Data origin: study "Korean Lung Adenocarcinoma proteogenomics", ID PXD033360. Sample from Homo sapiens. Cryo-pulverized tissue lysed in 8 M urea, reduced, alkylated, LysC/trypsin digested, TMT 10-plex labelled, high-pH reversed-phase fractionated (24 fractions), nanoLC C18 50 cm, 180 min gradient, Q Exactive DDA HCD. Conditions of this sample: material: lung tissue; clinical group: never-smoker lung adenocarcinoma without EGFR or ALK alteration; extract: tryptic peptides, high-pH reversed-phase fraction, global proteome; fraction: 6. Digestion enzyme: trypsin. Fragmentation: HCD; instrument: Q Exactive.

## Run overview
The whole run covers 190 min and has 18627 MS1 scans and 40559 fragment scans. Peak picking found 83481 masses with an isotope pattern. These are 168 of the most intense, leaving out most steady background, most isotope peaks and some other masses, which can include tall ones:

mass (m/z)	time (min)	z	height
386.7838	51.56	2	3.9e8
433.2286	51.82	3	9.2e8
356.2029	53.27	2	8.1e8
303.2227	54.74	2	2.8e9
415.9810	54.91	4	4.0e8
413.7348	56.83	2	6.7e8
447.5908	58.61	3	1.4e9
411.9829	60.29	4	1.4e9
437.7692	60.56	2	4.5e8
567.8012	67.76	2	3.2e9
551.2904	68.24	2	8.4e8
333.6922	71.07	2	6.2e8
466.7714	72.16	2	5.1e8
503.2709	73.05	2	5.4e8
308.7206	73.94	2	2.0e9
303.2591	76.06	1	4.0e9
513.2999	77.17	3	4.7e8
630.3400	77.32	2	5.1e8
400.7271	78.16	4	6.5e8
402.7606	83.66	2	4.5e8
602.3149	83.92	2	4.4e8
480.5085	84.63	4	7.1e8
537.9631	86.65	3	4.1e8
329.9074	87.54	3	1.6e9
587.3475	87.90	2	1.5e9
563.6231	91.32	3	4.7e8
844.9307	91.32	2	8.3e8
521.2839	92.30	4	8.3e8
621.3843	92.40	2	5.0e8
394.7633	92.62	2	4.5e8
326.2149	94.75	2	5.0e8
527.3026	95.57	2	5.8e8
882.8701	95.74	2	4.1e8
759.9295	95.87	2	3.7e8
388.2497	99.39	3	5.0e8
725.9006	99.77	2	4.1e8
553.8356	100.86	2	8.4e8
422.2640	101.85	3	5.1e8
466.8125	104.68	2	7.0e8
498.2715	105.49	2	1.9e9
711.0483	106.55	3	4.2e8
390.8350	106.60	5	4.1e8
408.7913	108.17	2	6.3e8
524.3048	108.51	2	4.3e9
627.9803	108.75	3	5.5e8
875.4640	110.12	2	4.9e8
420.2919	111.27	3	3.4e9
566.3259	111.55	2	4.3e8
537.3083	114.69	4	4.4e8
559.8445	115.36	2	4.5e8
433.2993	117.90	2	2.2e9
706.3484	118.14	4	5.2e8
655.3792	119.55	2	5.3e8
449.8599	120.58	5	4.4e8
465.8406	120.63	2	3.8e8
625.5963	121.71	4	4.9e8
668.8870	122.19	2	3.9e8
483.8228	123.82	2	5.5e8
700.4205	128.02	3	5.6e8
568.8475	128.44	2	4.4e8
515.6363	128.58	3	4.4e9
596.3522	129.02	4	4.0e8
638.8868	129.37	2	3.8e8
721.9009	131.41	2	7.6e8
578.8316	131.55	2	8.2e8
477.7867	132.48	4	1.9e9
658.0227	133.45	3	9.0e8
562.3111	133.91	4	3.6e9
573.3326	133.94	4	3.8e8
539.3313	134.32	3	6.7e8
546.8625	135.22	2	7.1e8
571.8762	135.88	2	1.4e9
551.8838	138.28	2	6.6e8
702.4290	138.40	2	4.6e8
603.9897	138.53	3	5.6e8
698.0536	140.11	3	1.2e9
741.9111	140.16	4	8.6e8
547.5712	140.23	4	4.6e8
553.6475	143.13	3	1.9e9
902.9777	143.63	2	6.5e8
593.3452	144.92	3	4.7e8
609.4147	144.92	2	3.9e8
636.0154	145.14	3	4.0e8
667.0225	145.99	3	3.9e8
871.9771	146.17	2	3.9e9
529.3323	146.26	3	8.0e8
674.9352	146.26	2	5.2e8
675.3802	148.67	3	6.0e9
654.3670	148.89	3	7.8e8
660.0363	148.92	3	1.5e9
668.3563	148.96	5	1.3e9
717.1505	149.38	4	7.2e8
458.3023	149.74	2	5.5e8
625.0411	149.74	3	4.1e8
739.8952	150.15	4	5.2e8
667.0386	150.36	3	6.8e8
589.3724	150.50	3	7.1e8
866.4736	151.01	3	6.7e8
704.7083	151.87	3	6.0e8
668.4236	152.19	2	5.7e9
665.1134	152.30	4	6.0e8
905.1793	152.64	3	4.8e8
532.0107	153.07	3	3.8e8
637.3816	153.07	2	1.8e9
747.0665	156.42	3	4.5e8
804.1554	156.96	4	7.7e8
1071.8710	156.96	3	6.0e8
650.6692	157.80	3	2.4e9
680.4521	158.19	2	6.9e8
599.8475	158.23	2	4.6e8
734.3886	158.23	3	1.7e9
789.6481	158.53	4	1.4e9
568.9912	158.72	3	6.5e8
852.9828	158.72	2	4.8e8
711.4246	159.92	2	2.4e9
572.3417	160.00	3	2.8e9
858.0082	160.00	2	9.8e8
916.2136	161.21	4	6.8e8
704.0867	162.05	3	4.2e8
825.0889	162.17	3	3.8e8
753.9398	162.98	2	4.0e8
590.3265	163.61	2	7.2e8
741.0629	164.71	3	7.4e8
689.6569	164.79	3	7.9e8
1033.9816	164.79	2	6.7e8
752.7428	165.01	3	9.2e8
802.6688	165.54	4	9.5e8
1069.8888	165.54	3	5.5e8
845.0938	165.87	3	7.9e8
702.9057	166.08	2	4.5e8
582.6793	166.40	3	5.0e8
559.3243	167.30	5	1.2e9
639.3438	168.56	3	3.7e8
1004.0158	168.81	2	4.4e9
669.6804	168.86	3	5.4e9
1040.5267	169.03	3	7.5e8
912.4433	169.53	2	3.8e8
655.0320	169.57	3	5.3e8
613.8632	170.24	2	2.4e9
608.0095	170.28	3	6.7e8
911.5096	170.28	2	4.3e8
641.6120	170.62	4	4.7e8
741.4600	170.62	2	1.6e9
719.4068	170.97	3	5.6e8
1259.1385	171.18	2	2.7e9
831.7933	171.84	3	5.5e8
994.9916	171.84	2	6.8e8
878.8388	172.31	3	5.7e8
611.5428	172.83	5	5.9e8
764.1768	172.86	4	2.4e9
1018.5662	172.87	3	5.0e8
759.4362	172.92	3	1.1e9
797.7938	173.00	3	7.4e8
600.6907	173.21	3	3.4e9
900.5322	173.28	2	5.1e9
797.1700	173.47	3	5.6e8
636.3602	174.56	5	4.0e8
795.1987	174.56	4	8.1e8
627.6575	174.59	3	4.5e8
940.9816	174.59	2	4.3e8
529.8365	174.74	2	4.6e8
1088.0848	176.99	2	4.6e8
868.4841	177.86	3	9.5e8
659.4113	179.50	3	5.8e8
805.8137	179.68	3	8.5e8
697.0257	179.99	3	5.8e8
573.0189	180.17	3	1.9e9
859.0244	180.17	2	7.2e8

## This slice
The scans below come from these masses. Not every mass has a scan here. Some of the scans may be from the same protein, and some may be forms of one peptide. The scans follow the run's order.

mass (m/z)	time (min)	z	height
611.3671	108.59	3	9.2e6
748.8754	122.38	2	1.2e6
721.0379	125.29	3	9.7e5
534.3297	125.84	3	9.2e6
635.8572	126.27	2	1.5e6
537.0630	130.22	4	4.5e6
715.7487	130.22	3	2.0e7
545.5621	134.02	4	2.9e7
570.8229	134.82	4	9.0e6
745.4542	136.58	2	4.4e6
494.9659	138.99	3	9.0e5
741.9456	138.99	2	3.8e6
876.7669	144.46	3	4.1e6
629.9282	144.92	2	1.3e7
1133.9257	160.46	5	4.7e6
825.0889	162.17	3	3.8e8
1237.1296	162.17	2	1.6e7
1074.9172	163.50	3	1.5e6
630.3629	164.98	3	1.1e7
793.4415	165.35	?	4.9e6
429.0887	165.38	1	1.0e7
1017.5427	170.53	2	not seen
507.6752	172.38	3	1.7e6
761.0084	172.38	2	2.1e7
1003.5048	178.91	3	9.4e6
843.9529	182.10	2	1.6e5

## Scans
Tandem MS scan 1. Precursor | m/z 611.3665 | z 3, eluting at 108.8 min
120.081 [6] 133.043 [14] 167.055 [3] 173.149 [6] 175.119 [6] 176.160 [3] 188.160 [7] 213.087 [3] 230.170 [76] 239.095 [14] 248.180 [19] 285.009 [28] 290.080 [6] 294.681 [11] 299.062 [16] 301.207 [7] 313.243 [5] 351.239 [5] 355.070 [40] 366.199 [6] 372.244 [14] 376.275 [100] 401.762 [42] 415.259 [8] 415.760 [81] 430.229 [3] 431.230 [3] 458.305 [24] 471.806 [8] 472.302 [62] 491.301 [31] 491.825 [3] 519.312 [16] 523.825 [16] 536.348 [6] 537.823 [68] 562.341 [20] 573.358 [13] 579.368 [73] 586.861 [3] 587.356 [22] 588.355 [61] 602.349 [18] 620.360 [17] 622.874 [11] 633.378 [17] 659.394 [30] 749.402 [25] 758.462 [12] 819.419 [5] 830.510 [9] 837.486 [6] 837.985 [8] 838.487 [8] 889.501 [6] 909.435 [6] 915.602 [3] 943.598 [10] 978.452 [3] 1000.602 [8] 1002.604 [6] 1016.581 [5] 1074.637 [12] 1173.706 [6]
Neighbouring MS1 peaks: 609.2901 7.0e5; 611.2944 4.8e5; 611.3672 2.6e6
Annotated peaks: y1 376.275 | y2 491.301 | y3 588.355 | y3²⁺ 294.681 | y4 659.394 | y5 758.462 | y6 889.501 | b2²⁺ 351.239 | b3 830.510 | b3²⁺ 415.760 | b4 943.598 | b4²⁺ 472.302 | b5 1074.637 | b5²⁺ 537.823 | b6 1173.706 | b6²⁺ 587.356 | b7²⁺ 622.874 | a4 915.602 | internal PD 213.087 | intact tag 230.170
Best match: (tmt)-K(tmt)NEIMVAPDK(tmt)
Probability: 99%
Protein: Dynein light chain roadblock-type 1 (DYNLRB1, Q9NP97)

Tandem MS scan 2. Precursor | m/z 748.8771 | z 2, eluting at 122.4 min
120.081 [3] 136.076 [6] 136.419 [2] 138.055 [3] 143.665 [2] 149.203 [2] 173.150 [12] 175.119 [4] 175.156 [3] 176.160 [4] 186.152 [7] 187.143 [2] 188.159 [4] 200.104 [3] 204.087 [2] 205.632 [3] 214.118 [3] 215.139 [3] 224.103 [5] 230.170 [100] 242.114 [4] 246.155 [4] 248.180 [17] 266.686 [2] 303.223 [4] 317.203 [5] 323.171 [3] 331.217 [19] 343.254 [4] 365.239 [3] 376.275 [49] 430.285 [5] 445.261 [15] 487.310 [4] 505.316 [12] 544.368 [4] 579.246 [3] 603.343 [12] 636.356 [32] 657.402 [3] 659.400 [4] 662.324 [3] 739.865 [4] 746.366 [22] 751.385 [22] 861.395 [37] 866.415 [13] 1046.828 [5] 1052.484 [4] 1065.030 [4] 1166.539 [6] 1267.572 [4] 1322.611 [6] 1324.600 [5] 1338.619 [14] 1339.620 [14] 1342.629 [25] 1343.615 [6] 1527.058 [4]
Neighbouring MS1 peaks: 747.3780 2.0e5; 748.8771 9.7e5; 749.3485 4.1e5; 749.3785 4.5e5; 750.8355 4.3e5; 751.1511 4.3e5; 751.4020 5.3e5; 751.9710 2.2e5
Annotated peaks: y1 376.275 | y2 505.316 | y3 636.356 | y4 751.385 | y5 866.415 | y6 1052.484 | y7 1166.539 | b1 331.217 | b2 445.261 | b4 746.366 | b5 861.395 | y2-H2O 487.310 | a1 303.223 | a3 603.343 | p-H2O²⁺ 739.865 | intact tag 230.170
Best match: (tmt)-TNWDDMEK(tmt)
Probability: 99%
Protein: Actin, cytoplasmic 2 (ACTG1, P63261) (or a close relative)

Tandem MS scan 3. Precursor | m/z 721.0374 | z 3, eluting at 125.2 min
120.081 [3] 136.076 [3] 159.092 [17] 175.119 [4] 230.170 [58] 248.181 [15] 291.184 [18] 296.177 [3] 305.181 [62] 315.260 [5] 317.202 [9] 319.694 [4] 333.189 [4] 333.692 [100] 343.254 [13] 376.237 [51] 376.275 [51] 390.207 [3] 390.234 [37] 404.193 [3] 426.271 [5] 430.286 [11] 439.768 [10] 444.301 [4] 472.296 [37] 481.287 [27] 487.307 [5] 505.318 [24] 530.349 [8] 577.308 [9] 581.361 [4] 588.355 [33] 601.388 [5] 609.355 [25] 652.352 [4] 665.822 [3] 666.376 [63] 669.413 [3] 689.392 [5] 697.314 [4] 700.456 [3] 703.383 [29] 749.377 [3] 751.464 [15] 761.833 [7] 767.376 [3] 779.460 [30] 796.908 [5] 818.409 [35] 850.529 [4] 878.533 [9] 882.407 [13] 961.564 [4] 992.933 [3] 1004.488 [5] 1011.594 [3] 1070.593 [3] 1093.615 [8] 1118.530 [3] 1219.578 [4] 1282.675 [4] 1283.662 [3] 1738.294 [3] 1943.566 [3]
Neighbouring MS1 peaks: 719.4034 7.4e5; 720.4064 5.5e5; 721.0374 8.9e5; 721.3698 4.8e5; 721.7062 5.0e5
Annotated peaks: y1 376.275 | y2 505.318 | y3 652.352 | y4 767.376 | y5 882.407 | b1 343.254 | b2 472.296 | b3 609.355 | b3²⁺ 305.181 | b4 666.376 | b4²⁺ 333.692 | b5 779.460 | b5²⁺ 390.234 | b6 878.533 | b6²⁺ 439.768 | b8 1093.615 | y2-H2O 487.307 | y3-CH4SO 588.355 | y4-CH4SO 703.383 | y4-H2O 749.377 | y5-CH4SO 818.409 | y6-CH4SO 1004.488 | y7-CH4SO 1118.530 | y8-CH4SO 1219.578 | b3-H2O²⁺ 296.177 | b7-H2O 961.564 | b7-H2O²⁺ 481.287 | a1 315.260 | a2 444.301 | a3 581.361 | a5 751.464 | a6 850.529 | Imm-W 159.092 | intact tag 230.170
Best match: (tmt)-IEHGIVTNWDDM(ox)EK(tmt)
Probability: 99%
Protein: Actin, cytoplasmic 2 (ACTG1, P63261) (or a close relative)

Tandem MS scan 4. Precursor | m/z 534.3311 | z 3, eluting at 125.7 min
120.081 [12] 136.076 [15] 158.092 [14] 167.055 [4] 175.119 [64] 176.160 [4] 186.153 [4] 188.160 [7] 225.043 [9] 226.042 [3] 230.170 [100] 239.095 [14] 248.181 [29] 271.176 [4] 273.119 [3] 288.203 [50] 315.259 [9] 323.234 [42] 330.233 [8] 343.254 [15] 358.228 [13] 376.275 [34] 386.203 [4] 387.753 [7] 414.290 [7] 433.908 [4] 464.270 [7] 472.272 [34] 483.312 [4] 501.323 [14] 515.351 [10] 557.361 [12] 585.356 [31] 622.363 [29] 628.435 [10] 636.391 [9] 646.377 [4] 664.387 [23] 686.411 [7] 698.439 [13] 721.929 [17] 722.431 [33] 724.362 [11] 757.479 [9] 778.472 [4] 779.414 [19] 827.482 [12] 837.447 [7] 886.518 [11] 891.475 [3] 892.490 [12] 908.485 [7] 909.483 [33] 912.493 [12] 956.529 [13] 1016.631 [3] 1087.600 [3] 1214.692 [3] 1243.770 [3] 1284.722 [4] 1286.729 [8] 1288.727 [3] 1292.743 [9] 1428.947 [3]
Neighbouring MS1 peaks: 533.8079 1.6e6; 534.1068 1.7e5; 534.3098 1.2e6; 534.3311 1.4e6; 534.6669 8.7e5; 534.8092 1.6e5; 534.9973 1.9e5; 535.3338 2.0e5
Annotated peaks: y1 376.275 | y3²⁺ 323.234 | y4²⁺ 387.753 | y6 1016.631 | b1 358.228 | b2 472.272 | b3 585.356 | b4 698.439 | b5 827.482 | b6 956.529 | y2-NH3 515.351 | y3-NH3 628.435 | y4-NH3 757.479 | y5-NH3 886.518 | a1 330.233 | a3 557.361 | intact tag 230.170
Best match: (tmt)-QNLIEELRK(tmt)
Probability: 99%
Protein: mRNA turnover protein 4 homolog (MRTO4, Q9UKD2)

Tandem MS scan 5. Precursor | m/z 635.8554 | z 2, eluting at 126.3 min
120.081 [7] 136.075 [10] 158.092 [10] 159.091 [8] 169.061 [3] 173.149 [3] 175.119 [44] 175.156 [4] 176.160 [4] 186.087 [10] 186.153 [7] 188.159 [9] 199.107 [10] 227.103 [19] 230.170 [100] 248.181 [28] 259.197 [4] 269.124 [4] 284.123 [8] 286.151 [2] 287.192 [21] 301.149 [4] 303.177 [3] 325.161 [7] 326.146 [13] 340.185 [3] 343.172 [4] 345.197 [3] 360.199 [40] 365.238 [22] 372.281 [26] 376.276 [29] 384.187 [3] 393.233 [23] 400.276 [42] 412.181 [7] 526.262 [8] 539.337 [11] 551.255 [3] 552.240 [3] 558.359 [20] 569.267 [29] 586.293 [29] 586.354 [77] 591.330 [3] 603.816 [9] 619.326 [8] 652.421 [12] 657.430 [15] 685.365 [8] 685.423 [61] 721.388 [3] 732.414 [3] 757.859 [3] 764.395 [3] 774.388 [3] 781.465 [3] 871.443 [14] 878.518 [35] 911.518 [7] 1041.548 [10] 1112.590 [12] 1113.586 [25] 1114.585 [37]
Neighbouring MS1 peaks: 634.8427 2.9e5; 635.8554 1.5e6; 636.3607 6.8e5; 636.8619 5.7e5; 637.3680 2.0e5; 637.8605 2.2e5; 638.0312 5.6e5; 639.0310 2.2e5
Annotated peaks: y1 175.119 | y2 303.177 | y3 360.199 | y5 586.293 | y6 685.365 | y7 871.443 | b1 287.192 | b2 400.276 | b3 586.354 | b4 685.423 | b6 911.518 | y1-NH3 158.092 | y2-NH3 286.151 | y3-NH3 343.172 | y5-NH3 569.267 | a1 259.197 | a2 372.281 | a3 558.359 | a4 657.430 | internal GQ 186.087 | internal PE-CO 199.107 | internal PE 227.103 | internal PEG 284.123 | internal PEGQ 412.181 | Imm-W 159.091 | intact tag 230.170
Best match: (tmt)-GLWVPEGQR
Probability: 90%
Protein: Chondroitin sulfate proteoglycan 4 (CSPG4, Q6UVK1)

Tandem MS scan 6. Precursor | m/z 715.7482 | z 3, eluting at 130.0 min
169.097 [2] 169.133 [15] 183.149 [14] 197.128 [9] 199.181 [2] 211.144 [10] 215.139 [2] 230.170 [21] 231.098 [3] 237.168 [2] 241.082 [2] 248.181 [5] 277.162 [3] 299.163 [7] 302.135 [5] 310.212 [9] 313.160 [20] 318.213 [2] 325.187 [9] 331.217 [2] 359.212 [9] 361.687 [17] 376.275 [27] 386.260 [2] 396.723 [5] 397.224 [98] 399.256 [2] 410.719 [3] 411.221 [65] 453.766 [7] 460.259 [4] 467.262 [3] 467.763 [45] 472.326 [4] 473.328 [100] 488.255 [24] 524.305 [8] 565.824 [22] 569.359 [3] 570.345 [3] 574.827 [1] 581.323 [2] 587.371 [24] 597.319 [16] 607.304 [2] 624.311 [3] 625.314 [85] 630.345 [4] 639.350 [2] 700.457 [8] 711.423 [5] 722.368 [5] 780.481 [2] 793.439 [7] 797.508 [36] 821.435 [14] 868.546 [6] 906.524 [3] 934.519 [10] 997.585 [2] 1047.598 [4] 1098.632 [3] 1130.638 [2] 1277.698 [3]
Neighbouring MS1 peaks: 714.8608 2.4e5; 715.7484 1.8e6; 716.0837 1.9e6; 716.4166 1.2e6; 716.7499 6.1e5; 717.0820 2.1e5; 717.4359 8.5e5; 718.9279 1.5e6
Annotated peaks: y1 376.275 | y2 473.328 | y2²⁺ 237.168 | y3 587.371 | y4 700.457 | y5 797.508 | y5²⁺ 399.256 | y6 868.546 | y7 997.585 | y8 1098.632 | b1 359.212 | b2 488.255 | b3 625.314 | b3²⁺ 313.160 | b4 722.368 | b4²⁺ 361.687 | b5 821.435 | b5²⁺ 411.221 | b6 934.519 | b6²⁺ 467.763 | b7 1047.598 | b7²⁺ 524.305 | b8²⁺ 574.827 | b9 1277.698 | b9²⁺ 639.350 | y3-H2O 569.359 | y3-NH3 570.345 | y5-NH3 780.481 | b3-H2O 607.304 | b8-H2O 1130.638 | b8-H2O²⁺ 565.824 | b9-H2O²⁺ 630.345 | a1 331.217 | a2 460.259 | a3 597.319 | a5 793.439 | a6 906.524 | internal AP 169.097 | internal PV-CO 169.133 | internal PL-CO 183.149 | internal PV 197.128 | internal PL 211.144 | internal LT 215.139 | internal TE 231.098 | internal TEA 302.135 | internal PVL 310.212 | internal PLN 325.187 | intact tag 230.170
Best match: (tmt)-EEHPVLLTEAPLNPK(tmt)
Probability: 99%
Protein: Actin, cytoplasmic 2 (ACTG1, P63261) (or a close relative)

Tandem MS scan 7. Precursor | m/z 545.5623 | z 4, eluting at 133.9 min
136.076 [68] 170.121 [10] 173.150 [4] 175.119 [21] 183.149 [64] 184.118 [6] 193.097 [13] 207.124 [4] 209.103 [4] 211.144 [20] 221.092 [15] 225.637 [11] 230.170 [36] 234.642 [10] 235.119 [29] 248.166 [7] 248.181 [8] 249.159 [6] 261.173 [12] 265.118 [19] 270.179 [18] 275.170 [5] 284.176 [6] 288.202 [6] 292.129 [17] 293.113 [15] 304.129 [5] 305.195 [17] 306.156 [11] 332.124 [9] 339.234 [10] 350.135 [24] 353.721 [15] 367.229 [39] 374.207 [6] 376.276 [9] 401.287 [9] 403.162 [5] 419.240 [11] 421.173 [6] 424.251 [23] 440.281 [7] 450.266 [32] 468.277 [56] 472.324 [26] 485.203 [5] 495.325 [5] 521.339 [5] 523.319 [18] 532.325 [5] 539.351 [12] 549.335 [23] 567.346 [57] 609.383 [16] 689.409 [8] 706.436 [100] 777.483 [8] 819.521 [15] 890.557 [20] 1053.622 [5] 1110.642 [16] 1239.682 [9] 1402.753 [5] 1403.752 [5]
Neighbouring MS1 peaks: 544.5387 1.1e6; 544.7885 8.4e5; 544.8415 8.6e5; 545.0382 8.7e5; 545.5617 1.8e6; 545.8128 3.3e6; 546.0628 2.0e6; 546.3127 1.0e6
Annotated peaks: y1 175.119 | y2 288.202 | y3 401.287 | y4 472.324 | y5 609.383 | y5²⁺ 305.195 | y6 706.436 | y6²⁺ 353.721 | y7 819.521 | y8 890.557 | y9 1053.622 | y10 1110.642 | y11 1239.682 | y12 1402.753 | b1 367.229 | b1²⁺ 184.118 | b2 468.277 | b2²⁺ 234.642 | b3 567.346 | b3²⁺ 284.176 | b5 777.483 | y6-NH3 689.409 | b2-H2O 450.266 | b2-H2O²⁺ 225.637 | b3-H2O 549.335 | b3-H2O²⁺ 275.170 | a1 339.234 | a2 440.281 | a3 539.351 | internal PI-CO 183.149 | internal GY-CO 193.097 | internal PH-CO 207.124 | internal HA 209.103 | internal PI 211.144 | internal GY 221.092 | internal PH 235.119 | internal YE-CO 265.118 | internal GYA 292.129 | internal YE 293.113 | internal PHA 306.156 | internal YEG-H2O 332.124 | internal YEG 350.135 | internal PIY 374.207 | internal ALPH 419.240 | internal EGYA 421.173 | internal PHAIL 532.325 | Imm-Y 136.076 | intact tag 230.170 | y12 iso1 1403.752
Best match: (tmt)-HTVPIYEGYALPHAILR
Probability: 99%
Protein: Actin, cytoplasmic 2 (ACTG1, P63261) (or a close relative)

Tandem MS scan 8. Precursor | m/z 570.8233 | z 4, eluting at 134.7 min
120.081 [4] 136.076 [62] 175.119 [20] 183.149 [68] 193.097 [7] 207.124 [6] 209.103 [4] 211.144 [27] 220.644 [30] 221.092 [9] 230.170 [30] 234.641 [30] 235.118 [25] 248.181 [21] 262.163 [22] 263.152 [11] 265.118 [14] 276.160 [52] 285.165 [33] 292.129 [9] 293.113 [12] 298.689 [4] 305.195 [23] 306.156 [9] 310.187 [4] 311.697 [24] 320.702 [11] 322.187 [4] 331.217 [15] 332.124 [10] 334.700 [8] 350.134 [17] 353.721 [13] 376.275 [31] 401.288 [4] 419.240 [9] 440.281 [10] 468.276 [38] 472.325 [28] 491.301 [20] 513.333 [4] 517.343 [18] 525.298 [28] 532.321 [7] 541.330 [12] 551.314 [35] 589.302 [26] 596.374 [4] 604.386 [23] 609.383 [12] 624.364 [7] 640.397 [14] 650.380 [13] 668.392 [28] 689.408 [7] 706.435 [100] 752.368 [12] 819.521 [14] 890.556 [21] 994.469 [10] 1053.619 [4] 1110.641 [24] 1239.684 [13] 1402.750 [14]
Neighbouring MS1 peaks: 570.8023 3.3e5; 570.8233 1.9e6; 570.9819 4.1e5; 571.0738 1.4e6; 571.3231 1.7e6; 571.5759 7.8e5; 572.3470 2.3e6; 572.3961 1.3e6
Compared with scan 7, the neutral mass is about 101.04 Da heavier. Recurring here: that scan's y6, y6²⁺, y7, y8, y9, y10, y11 and y12. Moved by the same mass, divided by the ion's charge: scan 7's b1 to 468.276 (b2 here), b1²⁺ to 234.641 (b2²⁺ here), b2²⁺ to 285.165 (b3²⁺ here), b3 to 668.392 (b4 here), b3²⁺ to 334.700 (b4²⁺ here).
Annotated peaks: y1 175.119 | y3 401.288 | y4 472.325 | y5 609.383 | y5²⁺ 305.195 | y6 706.435 | y6²⁺ 353.721 | y7 819.521 | y8 890.556 | y9 1053.619 | y10 1110.641 | y11 1239.684 | y12 1402.750 | b1 331.217 | b2 468.276 | b2²⁺ 234.641 | b3²⁺ 285.165 | b4 668.392 | b4²⁺ 334.700 | y6-NH3 689.408 | b3-H2O 551.314 | b3-H2O²⁺ 276.160 | b4-H2O 650.380 | a2 440.281 | a3 541.330 | a4 640.397 | internal PI-CO 183.149 | internal GY-CO 193.097 | internal PH-CO 207.124 | internal HA 209.103 | internal PI 211.144 | internal GY 221.092 | internal PH 235.118 | internal YE-CO 265.118 | internal GYA 292.129 | internal YE 293.113 | internal PHA 306.156 | internal HAI 322.187 | internal YEG-H2O 332.124 | internal YEG 350.134 | internal ALPH 419.240 | internal PHAIL 532.321 | Imm-Y 136.076 | intact tag 230.170
Best match: (tmt)-THTVPIYEGYALPHAILR
Probability: 99%
Protein: Actin, cytoplasmic 2 (ACTG1, P63261) (or a close relative)

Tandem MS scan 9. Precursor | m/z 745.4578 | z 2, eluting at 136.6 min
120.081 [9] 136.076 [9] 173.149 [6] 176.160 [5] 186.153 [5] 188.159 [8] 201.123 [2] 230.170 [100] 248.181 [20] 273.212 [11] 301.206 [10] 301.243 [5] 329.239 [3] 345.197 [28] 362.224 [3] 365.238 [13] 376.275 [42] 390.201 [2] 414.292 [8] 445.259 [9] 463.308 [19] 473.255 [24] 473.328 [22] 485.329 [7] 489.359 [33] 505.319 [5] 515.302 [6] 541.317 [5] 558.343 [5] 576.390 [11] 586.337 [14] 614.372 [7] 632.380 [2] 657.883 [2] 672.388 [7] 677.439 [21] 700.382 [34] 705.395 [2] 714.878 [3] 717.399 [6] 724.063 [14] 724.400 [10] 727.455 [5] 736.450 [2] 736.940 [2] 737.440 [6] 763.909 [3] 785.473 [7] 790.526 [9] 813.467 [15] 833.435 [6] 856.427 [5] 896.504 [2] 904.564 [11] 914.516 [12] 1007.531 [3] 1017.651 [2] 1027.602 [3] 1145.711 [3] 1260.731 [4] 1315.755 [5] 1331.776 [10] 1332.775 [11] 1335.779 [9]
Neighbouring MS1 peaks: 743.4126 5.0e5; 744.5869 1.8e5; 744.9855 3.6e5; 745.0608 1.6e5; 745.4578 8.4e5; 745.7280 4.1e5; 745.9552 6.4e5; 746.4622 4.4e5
Annotated peaks: y1 376.275 | y2 463.308 | y3 576.390 | y4 677.439 | y5 790.526 | y6 904.564 | y7 1017.651 | y8 1145.711 | b1 345.197 | b2 473.255 | b3 586.337 | b4 700.382 | b5 813.467 | b6 914.516 | b7 1027.602 | b6-H2O 896.504 | a2 445.259 | a3 558.343 | a4 672.388 | a5 785.473 | p-H2O²⁺ 736.450 | p-NH3²⁺ 736.940 | intact tag 230.170
Best match: (tmt)-DQLNITLSK(tmt)
Probability: 90%
Protein: Intermembrane lipid transfer protein VPS13A (VPS13A, Q96RL7)

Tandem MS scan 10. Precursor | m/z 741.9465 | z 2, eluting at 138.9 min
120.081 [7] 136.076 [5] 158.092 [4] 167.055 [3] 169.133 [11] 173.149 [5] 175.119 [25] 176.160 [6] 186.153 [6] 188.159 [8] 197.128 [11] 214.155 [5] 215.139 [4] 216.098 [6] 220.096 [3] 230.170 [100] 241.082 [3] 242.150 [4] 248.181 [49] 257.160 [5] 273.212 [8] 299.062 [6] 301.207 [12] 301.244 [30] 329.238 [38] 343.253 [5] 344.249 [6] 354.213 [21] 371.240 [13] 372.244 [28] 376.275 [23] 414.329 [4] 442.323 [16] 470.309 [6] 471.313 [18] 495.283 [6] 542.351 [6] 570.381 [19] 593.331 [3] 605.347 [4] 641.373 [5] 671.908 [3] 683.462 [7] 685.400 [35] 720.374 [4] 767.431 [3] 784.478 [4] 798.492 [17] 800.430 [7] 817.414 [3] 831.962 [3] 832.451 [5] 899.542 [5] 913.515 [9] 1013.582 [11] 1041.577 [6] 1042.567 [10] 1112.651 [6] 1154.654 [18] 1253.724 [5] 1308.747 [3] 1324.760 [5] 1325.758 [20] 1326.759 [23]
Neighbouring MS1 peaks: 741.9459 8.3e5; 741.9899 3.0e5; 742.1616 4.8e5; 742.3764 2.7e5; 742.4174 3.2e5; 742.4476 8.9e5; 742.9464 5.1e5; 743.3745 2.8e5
Annotated peaks: y1 175.119 | y3 371.240 | y4 470.309 | y6 685.400 | y7 800.430 | y8 913.515 | y9 1041.577 | y10 1154.654 | b1 329.238 | b2 442.323 | b3 570.381 | b4 683.462 | b5 798.492 | b6 899.542 | b7 1013.582 | b8 1112.651 | y1-NH3 158.092 | y2-NH3 257.160 | y3-NH3 354.213 | a1 301.244 | a2 414.329 | internal VP-CO 169.133 | internal VP 197.128 | internal IQ-CO 214.155 | internal TN 216.098 | internal IQ 242.150 | intact tag 230.170
Best match: (tmt)-VIQLDTNVPVR
Probability: 99%
Protein: Intermembrane lipid transfer protein VPS13A (VPS13A, Q96RL7)

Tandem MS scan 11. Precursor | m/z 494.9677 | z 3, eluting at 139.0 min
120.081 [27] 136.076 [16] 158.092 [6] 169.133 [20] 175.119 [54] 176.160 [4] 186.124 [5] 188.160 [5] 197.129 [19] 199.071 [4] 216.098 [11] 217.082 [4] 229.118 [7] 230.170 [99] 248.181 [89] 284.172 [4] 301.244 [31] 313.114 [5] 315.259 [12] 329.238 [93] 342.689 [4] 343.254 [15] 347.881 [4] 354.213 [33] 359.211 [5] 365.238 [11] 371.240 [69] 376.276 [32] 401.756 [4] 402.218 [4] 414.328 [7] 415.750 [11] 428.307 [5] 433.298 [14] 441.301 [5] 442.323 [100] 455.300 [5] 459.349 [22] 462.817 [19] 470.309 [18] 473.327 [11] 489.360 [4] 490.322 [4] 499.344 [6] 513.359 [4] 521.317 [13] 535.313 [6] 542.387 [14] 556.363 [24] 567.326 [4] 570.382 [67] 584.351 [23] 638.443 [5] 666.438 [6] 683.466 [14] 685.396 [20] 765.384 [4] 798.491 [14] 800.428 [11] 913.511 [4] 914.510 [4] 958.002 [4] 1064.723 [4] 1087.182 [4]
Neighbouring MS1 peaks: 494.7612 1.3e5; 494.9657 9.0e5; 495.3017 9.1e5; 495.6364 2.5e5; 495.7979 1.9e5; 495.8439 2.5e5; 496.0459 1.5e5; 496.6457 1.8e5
The same neutral mass as scan 10, at another charge and at about the same time. Recurring here: scan 10's b4, b5, y1, y3, y4, y6, y7 and y8.
Annotated peaks: y1 175.119 | y3 371.240 | y3²⁺ 186.124 | y4 470.309 | y5 584.351 | y6 685.396 | y7 800.428 | y8 913.511 | b1 329.238 | b2 442.323 | b3 570.382 | b4 683.466 | b5 798.491 | y1-NH3 158.092 | y3-NH3 354.213 | y5-NH3 567.326 | b4-NH3 666.438 | a1 301.244 | a2 414.328 | a3 542.387 | internal VP-CO 169.133 | internal VP 197.129 | internal DT-H2O 199.071 | internal TN 216.098 | internal DT 217.082 | internal LD 229.118 | intact tag 230.170 | y8 iso1 914.510
Best match: (tmt)-VIQLDTNVPVR
Probability: 99%
Protein: Intermembrane lipid transfer protein VPS13A (VPS13A, Q96RL7)

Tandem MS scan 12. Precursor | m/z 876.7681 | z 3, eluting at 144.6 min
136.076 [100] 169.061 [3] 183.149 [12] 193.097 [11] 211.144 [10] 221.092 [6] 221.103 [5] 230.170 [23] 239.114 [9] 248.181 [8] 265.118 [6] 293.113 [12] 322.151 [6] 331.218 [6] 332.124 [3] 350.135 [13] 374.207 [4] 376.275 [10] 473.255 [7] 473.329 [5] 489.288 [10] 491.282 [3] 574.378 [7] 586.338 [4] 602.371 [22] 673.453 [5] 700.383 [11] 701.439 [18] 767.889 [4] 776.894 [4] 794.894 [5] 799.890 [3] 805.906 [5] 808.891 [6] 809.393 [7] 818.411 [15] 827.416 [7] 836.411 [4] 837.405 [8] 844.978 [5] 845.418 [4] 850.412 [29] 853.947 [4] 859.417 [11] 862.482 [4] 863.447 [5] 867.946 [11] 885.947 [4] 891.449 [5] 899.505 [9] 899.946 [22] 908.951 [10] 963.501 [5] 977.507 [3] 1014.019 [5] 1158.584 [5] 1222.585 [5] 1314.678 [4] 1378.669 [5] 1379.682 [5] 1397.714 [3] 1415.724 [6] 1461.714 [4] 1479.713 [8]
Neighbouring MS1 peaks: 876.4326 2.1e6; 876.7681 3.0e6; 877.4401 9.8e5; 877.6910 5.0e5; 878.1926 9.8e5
Annotated peaks: b1 331.218 | b3 489.288 | b4 602.371 | b5 701.439 | b7 963.501 | b10 1222.585 | b12 1378.669 | b13 1479.713 | b14²⁺ 808.891 | b15²⁺ 859.417 | b16²⁺ 908.951 | b18²⁺ 1014.019 | b7-CH4SO 899.505 | b10-CH4SO 1158.584 | b12-CH4SO 1314.678 | b13-CH4SO 1415.724 | b13-H2O 1461.714 | b14-H2O²⁺ 799.890 | b15-H2O²⁺ 850.412 | b16-H2O²⁺ 899.946 | a4 574.378 | internal PI-CO 183.149 | internal GY-CO 193.097 | internal PI 211.144 | internal GY 221.092 | internal TH-H2O 221.103 | internal TH 239.114 | internal YE-CO 265.118 | internal YE 293.113 | internal YEG-H2O 332.124 | internal YEG 350.135 | internal PIY 374.207 | Imm-Y 136.076 | intact tag 230.170 | b14²⁺ iso1 809.393 | b12 iso1 1379.682
Best match: (tmt)-TTGIVM(ox)DSGDGVTHTVPIYEGYA
Probability: 90%
Protein: Actin, cytoplasmic 2 (ACTG1, P63261) (or a close relative)

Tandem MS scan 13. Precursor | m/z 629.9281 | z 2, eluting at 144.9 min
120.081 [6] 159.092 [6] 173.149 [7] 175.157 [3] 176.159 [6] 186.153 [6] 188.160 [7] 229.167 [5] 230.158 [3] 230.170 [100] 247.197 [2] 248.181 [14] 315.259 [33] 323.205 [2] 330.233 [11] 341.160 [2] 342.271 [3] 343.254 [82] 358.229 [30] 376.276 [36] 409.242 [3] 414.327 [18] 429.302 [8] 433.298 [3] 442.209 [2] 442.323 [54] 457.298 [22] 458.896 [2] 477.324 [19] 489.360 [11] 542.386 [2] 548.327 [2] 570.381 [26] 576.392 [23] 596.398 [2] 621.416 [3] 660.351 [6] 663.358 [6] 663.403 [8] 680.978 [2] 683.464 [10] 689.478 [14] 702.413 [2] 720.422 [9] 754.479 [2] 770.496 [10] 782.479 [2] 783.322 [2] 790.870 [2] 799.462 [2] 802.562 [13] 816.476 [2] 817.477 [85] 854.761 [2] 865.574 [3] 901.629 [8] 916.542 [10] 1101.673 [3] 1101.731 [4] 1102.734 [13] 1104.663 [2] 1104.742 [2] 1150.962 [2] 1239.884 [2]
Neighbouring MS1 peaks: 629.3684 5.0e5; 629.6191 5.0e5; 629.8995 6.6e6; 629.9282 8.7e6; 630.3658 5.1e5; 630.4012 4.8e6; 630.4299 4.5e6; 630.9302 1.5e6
Annotated peaks: y1 376.276 | y2 489.360 | y3 576.392 | y4 689.478 | y5 802.562 | y6 901.629 | b1 358.229 | b2 457.298 | b3 570.381 | b4 683.464 | b5 770.496 | b6-H2O 865.574 | a1 330.233 | a2 429.302 | a3 542.386 | p-NH3²⁺ 621.416 | intact tag 230.170
Best match: (tmt)-QVLLSLK(tmt)
Probability: 99%
Protein: Chondroitin sulfate proteoglycan 4 (CSPG4, Q6UVK1)

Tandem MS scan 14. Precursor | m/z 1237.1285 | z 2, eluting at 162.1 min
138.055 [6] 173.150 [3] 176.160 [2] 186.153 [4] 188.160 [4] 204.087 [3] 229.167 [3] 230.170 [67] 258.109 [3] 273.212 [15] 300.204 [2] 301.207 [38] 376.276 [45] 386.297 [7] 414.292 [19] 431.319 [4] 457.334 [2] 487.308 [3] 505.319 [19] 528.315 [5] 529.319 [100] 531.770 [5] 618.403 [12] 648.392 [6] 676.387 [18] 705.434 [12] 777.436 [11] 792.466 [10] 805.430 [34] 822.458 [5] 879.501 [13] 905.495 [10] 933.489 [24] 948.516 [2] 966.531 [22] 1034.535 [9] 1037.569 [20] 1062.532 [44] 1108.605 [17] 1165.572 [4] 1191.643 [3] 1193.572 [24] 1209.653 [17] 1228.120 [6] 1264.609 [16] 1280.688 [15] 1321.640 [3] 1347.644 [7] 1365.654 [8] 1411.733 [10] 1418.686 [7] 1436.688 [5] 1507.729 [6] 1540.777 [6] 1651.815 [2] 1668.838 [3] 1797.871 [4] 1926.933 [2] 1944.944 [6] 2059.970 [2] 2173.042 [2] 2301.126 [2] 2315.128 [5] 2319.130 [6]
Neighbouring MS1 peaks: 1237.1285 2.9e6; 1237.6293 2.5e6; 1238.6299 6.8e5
Annotated peaks: y1 376.276 | y2 505.319 | y3 618.403 | y4 705.434 | y5 792.466 | y6 879.501 | y7 966.531 | y8 1037.569 | y9 1108.605 | y10 1209.653 | y11 1280.688 | y12 1411.733 | y13 1540.777 | y14 1668.838 | y15 1797.871 | y16 1944.944 | y17 2059.970 | y18 2173.042 | b1 301.207 | b2 414.292 | b3 529.319 | b4 676.387 | b5 805.430 | b6 933.489 | b7 1062.532 | b8 1193.572 | b9 1264.609 | b10 1365.654 | b11 1436.688 | b12 1507.729 | y2-H2O 487.308 | y7-H2O 948.516 | y10-H2O 1191.643 | y14-NH3 1651.815 | y16-H2O 1926.933 | b10-H2O 1347.644 | b11-H2O 1418.686 | a1 273.212 | a2 386.297 | a4 648.392 | a5 777.436 | a6 905.495 | a7 1034.535 | a8 1165.572 | p-H2O²⁺ 1228.120 | internal EQ 258.109 | intact tag 230.170
Best match: (tmt)-ALDFEQEMATAASSSSLEK(tmt)
Probability: 99%
Protein: Actin, cytoplasmic 2 (ACTG1, P63261) (or a close relative)

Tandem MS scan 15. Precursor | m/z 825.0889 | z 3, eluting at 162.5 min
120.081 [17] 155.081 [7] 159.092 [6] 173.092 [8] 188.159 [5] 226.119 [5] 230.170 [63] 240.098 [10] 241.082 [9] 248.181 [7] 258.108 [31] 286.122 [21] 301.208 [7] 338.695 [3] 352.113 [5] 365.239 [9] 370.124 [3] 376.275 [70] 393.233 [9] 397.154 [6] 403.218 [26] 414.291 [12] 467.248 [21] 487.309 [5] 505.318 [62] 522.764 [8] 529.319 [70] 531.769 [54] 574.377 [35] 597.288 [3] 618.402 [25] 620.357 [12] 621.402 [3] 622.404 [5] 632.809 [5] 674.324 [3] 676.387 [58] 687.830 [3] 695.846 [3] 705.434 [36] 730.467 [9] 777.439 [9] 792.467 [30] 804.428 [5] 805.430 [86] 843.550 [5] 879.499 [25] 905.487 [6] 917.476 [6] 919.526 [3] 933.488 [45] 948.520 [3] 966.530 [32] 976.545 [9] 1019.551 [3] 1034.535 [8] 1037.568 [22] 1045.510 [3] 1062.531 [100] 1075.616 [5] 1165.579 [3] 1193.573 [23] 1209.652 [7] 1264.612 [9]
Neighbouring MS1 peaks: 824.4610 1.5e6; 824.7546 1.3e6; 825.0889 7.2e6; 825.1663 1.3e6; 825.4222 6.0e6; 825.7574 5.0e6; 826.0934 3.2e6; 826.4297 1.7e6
The same neutral mass as scan 14, in a different charge state and at about the same time. The peaks in common include scan 14's y2, y3, y4, y5, y6, y7, y8 and y10.
Annotated peaks: y1 376.275 | y2 505.318 | y3 618.402 | y4 705.434 | y5 792.467 | y6 879.499 | y7 966.530 | y8 1037.568 | y10 1209.652 | b1 301.208 | b2 414.291 | b3 529.319 | b4 676.387 | b5 805.430 | b6 933.488 | b7 1062.531 | b8 1193.573 | b9 1264.612 | y2-H2O 487.309 | y7-H2O 948.520 | y8-H2O 1019.551 | b7-NH3 1045.510 | a5 777.439 | a6 905.487 | a7 1034.535 | a8 1165.579 | internal AT-H2O 155.081 | internal AT 173.092 | internal EQ-H2O 240.098 | internal EQ 258.108 | Imm-F 120.081 | intact tag 230.170
Best match: (tmt)-ALDFEQEMATAASSSSLEK(tmt)
Probability: 99%
Protein: Actin, cytoplasmic 2 (ACTG1, P63261) (or a close relative)

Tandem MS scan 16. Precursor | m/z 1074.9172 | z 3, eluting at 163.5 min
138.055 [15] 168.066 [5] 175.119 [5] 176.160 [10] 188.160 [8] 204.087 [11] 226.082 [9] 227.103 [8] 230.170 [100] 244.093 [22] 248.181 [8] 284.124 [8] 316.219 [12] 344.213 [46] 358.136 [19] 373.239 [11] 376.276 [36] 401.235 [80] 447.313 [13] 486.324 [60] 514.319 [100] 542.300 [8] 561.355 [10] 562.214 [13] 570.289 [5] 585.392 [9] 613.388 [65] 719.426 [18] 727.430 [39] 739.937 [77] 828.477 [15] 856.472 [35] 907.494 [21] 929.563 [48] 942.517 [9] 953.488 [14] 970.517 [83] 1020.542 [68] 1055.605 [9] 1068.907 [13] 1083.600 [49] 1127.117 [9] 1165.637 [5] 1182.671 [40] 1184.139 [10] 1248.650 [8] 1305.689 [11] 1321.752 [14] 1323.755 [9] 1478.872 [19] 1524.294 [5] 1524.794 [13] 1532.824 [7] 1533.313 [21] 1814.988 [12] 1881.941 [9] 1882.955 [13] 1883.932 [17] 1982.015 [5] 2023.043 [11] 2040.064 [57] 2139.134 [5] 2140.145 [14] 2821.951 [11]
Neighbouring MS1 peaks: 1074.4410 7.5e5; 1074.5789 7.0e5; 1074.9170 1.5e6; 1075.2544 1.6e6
Annotated peaks: y1 376.276 | y2 447.313 | y3 561.355 | y5 719.426 | y7 929.563 | y11 1478.872 | y11²⁺ 739.937 | y14²⁺ 907.494 | y16 2040.064 | y16²⁺ 1020.542 | y17 2139.134 | b1 344.213 | b2 401.235 | b3 514.319 | b4 613.388 | b5 727.430 | b6 856.472 | b7 970.517 | b8 1083.600 | b9 1182.671 | y16-NH3 2023.043 | b7-NH3 953.488 | b9-NH3 1165.637 | a1 316.219 | a2 373.239 | a3 486.324 | a4 585.392 | a6 828.477 | a7 942.517 | a8 1055.605 | p-NH3³⁺ 1068.907 | internal NE-H2O 226.082 | internal PE 227.103 | internal NE 244.093 | internal PEG 284.124 | internal NEN 358.136 | internal PEGYD 562.214 | intact tag 230.170 | y17 iso1 2140.145
Best match: (tmt)-NGIVNENIVPEGYDFVFRPISANAK(tmt) with an M+1 precursor
Probability: 99%
Protein: Intermembrane lipid transfer protein VPS13A (VPS13A, Q96RL7)

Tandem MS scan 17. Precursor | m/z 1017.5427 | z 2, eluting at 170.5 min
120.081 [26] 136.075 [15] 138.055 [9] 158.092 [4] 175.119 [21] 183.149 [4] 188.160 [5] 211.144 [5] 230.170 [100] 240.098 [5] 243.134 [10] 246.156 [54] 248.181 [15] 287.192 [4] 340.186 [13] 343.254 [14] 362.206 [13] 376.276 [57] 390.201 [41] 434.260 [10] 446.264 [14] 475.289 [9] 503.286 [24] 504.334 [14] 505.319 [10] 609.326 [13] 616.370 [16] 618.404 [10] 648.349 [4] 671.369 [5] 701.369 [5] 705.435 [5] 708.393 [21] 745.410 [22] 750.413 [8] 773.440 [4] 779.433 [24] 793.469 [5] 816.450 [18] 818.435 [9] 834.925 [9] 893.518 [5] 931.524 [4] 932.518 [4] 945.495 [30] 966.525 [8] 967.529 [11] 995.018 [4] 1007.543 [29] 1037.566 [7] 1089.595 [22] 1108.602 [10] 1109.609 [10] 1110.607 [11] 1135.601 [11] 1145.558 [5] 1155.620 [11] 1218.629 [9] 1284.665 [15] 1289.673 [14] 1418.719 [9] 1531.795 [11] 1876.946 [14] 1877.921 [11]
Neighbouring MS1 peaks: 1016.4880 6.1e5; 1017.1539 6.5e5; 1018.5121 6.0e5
Annotated peaks: y1 175.119 | y2 246.156 | y6 750.413 | y9 1089.595 | y10 1218.629 | y11 1289.673 | y12 1418.719 | y13 1531.795 | b1 390.201 | b2 503.286 | b3 616.370 | b4 745.410 | b5 816.450 | b6 945.495 | b8 1155.620 | b9 1284.665 | y1-NH3 158.092 | a1 362.206 | a2 475.289 | internal EPL 340.186 | Imm-Y 136.075 | intact tag 230.170
Best match: (tmt)-C(cam)IIEAEPLEIIYDAR
Probability: 99%
Protein: Intermembrane lipid transfer protein VPS13A (VPS13A, Q96RL7)

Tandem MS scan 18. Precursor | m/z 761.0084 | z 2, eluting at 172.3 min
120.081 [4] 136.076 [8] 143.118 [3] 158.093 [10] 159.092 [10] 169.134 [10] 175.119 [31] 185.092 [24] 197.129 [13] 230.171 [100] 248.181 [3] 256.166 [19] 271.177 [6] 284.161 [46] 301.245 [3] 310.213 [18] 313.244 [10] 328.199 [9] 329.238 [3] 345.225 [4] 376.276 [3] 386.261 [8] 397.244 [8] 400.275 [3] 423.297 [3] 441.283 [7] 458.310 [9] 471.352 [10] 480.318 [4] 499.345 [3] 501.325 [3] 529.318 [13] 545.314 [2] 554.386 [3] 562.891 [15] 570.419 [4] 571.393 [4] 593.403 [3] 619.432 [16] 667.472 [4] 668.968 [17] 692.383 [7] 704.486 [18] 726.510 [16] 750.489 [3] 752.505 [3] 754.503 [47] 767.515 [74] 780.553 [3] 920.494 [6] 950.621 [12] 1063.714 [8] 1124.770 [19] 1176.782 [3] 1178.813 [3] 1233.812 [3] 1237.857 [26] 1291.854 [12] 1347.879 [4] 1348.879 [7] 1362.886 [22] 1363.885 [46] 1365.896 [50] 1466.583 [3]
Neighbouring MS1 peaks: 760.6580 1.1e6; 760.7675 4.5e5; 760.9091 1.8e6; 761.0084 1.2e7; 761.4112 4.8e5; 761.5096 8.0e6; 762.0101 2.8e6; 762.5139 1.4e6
Annotated peaks: y1 175.119 | y3 345.225 | y4 458.310 | y5 571.393 | y7 767.515 | y8 1124.770 | y8²⁺ 562.891 | y9 1237.857 | y9²⁺ 619.432 | y10²⁺ 668.968 | y11²⁺ 704.486 | b2 185.092 | b3 284.161 | b4 397.244 | b5 754.503 | b7 950.621 | b8 1063.714 | b9 1176.782 | b10 1233.812 | y1-NH3 158.093 | y2-NH3 271.177 | y3-NH3 328.199 | y4-NH3 441.283 | y7-NH3 750.489 | a3 256.166 | a5 726.510 | internal PV-CO 169.134 | internal PV 197.129 | internal PVL 310.213 | internal PVLL 423.297 | internal LK(tmt) 471.352 | internal PVLLG 480.318 | internal K(tmt)PV 554.386 | internal VLK(tmt) 570.419 | internal PVLLGL 593.403 | internal VLK(tmt)P 667.472 | intact tag 230.171
Best match: (ac)-AAVLK(tmt)PVLLGLR
Probability: 99%
Protein: Programmed cell death protein 2-like (PDCD2L, Q9BRP1)

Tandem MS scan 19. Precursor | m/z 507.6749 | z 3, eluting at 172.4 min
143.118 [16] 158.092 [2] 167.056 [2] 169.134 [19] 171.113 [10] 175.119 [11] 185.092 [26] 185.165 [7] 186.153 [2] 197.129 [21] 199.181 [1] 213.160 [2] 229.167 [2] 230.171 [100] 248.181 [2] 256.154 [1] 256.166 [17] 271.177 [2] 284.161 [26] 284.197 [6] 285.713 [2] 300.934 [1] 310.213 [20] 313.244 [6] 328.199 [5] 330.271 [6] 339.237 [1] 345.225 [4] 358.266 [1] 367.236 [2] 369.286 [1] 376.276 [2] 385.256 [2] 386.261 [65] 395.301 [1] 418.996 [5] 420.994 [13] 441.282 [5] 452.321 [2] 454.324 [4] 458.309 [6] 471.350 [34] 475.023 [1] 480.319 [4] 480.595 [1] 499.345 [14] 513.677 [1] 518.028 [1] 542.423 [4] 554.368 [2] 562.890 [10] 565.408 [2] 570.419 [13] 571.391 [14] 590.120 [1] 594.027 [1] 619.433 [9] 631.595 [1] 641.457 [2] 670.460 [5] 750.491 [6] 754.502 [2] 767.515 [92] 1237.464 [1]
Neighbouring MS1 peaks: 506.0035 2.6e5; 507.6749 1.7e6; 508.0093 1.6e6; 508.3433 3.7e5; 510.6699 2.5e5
The same neutral mass as scan 18, in a different charge state and at about the same time. The peaks in common include that scan's b5, y1, y3, y4, y5, y7, y8²⁺ and y9²⁺.
Annotated peaks: y1 175.119 | y3 345.225 | y4 458.309 | y5 571.391 | y6 670.460 | y7 767.515 | y8²⁺ 562.890 | y9²⁺ 619.433 | b2 185.092 | b3 284.161 | b5 754.502 | y1-NH3 158.092 | y2-NH3 271.177 | y3-NH3 328.199 | y4-NH3 441.282 | y5-NH3 554.368 | y7-NH3 750.491 | a3 256.166 | internal AVL 284.197 | internal PVL 310.213 | internal PVLLG 480.319 | internal VLK(tmt) 570.419 | internal AVLK(tmt) 641.457 | intact tag 230.171
Best match: (ac)-AAVLK(tmt)PVLLGLR
Probability: 99%
Protein: Programmed cell death protein 2-like (PDCD2L, Q9BRP1)

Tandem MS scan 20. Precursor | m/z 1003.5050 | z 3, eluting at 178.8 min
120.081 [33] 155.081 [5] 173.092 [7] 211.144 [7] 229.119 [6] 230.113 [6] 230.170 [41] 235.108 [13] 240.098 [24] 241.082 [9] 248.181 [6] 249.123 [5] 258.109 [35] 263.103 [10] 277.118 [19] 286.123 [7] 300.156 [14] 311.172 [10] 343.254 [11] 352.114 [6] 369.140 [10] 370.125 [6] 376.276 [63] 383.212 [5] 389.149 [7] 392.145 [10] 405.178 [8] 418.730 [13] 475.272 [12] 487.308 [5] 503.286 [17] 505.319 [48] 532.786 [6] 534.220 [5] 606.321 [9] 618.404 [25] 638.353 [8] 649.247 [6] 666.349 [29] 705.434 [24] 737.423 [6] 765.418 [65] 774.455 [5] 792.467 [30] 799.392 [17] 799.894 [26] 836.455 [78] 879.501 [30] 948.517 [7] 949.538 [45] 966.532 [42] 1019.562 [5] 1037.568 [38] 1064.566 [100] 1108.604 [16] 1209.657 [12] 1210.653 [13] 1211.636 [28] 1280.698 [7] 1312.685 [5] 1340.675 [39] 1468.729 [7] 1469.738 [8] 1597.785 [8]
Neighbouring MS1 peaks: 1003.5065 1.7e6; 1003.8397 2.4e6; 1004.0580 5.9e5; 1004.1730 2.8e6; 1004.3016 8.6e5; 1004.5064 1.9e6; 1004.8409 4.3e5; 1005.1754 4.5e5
Against scan 15, the neutral mass is about 535.25 Da heavier. The peaks in common include that scan's y2, y3, y4, y5, y6, y7, y8 and y10. Shifted by that mass: scan 15's b1 to 836.455 (b5 here), b2 to 949.538 (b6 here), b3 to 1064.566 (b7 here), b4 to 1211.636 (b8 here), b5 to 1340.675 (b9 here).
Annotated peaks: y1 376.276 | y2 505.319 | y3 618.404 | y4 705.434 | y5 792.467 | y6 879.501 | y7 966.532 | y8 1037.568 | y9 1108.604 | y10 1209.657 | y11 1280.698 | b1 343.254 | b2 503.286 | b3 666.349 | b4 765.418 | b5 836.455 | b6 949.538 | b7 1064.566 | b8 1211.636 | b9 1340.675 | b10 1468.729 | b11 1597.785 | y2-H2O 487.308 | y5-H2O 774.455 | y7-H2O 948.517 | y8-H2O 1019.562 | a3 638.353 | a4 737.423 | a9 1312.685 | internal AT-H2O 155.081 | internal AT 173.092 | internal LD 229.119 | internal AAS 230.113 | internal DF-CO 235.108 | internal EQ-H2O 240.098 | internal FE-CO 249.123 | internal EQ 258.109 | internal DF 263.103 | internal FE 277.118 | internal ALD 300.156 | internal QEM 389.149 | internal DFE 392.145 | internal FEQ 405.178 | internal FEQE 534.220 | Imm-F 120.081 | intact tag 230.170 | y10 iso1 1210.653 | b10 iso1 1469.738
Best match: (tmt)-LC(cam)YVALDFEQEMATAASSSSLEK(tmt)
Probability: 99%
Protein: Actin, cytoplasmic 2 (ACTG1, P63261) (or a close relative)

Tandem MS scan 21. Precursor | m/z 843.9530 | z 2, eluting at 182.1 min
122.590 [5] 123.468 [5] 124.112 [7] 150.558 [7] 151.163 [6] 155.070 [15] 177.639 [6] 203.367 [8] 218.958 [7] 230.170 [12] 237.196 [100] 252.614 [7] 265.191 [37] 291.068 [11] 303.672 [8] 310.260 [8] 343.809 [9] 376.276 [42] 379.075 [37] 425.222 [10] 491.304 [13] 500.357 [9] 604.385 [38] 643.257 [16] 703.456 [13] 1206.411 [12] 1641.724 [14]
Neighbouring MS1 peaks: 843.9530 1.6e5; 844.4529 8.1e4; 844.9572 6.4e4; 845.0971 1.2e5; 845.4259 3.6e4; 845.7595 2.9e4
Annotated peaks: no ion series assigned
Best match: unidentified

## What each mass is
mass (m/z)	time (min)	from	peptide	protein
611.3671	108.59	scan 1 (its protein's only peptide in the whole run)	(tmt)-K(tmt)NEIMVAPDK(tmt)	DYNLRB1 (rests on one peptide)
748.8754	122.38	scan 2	(tmt)-TNWDDMEK(tmt)	ACTG1 (or a close relative)
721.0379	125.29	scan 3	(tmt)-IEHGIVTNWDDM(ox)EK(tmt)	ACTG1 (or a close relative)
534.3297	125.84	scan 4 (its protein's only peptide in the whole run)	(tmt)-QNLIEELRK(tmt)	MRTO4 (rests on one peptide)
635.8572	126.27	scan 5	(tmt)-GLWVPEGQR	CSPG4
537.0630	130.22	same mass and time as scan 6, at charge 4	(tmt)-EEHPVLLTEAPLNPK(tmt)	ACTG1 (or a close relative)
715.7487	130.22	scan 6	(tmt)-EEHPVLLTEAPLNPK(tmt)	ACTG1 (or a close relative)
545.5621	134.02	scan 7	(tmt)-HTVPIYEGYALPHAILR	ACTG1 (or a close relative)
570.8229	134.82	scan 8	(tmt)-THTVPIYEGYALPHAILR	ACTG1 (or a close relative)
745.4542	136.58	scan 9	(tmt)-DQLNITLSK(tmt)	VPS13A
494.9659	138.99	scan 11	(tmt)-VIQLDTNVPVR	VPS13A
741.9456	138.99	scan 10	(tmt)-VIQLDTNVPVR	VPS13A
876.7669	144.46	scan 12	(tmt)-TTGIVM(ox)DSGDGVTHTVPIYEGYA	ACTG1 (or a close relative)
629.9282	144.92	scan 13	(tmt)-QVLLSLK(tmt)	CSPG4
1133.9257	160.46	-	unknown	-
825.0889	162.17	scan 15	(tmt)-ALDFEQEMATAASSSSLEK(tmt)	ACTG1 (or a close relative)
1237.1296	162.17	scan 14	(tmt)-ALDFEQEMATAASSSSLEK(tmt)	ACTG1 (or a close relative)
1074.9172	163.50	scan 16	(tmt)-NGIVNENIVPEGYDFVFRPISANAK(tmt) with an M+1 precursor	VPS13A
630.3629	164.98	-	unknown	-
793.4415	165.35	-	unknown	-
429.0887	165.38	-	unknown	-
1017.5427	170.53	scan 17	(tmt)-C(cam)IIEAEPLEIIYDAR	VPS13A
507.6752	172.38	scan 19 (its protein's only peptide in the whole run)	(ac)-AAVLK(tmt)PVLLGLR	PDCD2L (rests on one peptide)
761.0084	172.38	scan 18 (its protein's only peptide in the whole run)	(ac)-AAVLK(tmt)PVLLGLR	PDCD2L (rests on one peptide)
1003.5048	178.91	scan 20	(tmt)-LC(cam)YVALDFEQEMATAASSSSLEK(tmt)	ACTG1 (or a close relative)
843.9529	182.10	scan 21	unknown	-

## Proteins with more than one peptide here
- Scans 2, 3, 6, 7, 8, 12, 14, 15 and 20: 8 peptides of Actin, cytoplasmic 2 (ACTG1, P63261). These scans cover residues 71-84, 99-113, 148-177 and 216-238 of its 375 residues. Each could also come from a close relative.
- Scans 5 and 13: 2 peptides of Chondroitin sulfate proteoglycan 4 (CSPG4, Q6UVK1). These scans cover residues 1579-1585 and 1712-1720 of its 2322 residues.
- Scans 9, 10, 11, 16 and 17: 4 peptides of Intermembrane lipid transfer protein VPS13A (VPS13A, Q96RL7). These scans cover residues 237-261, 582-596, 1839-1847 and 2594-2604 of its 3174 residues.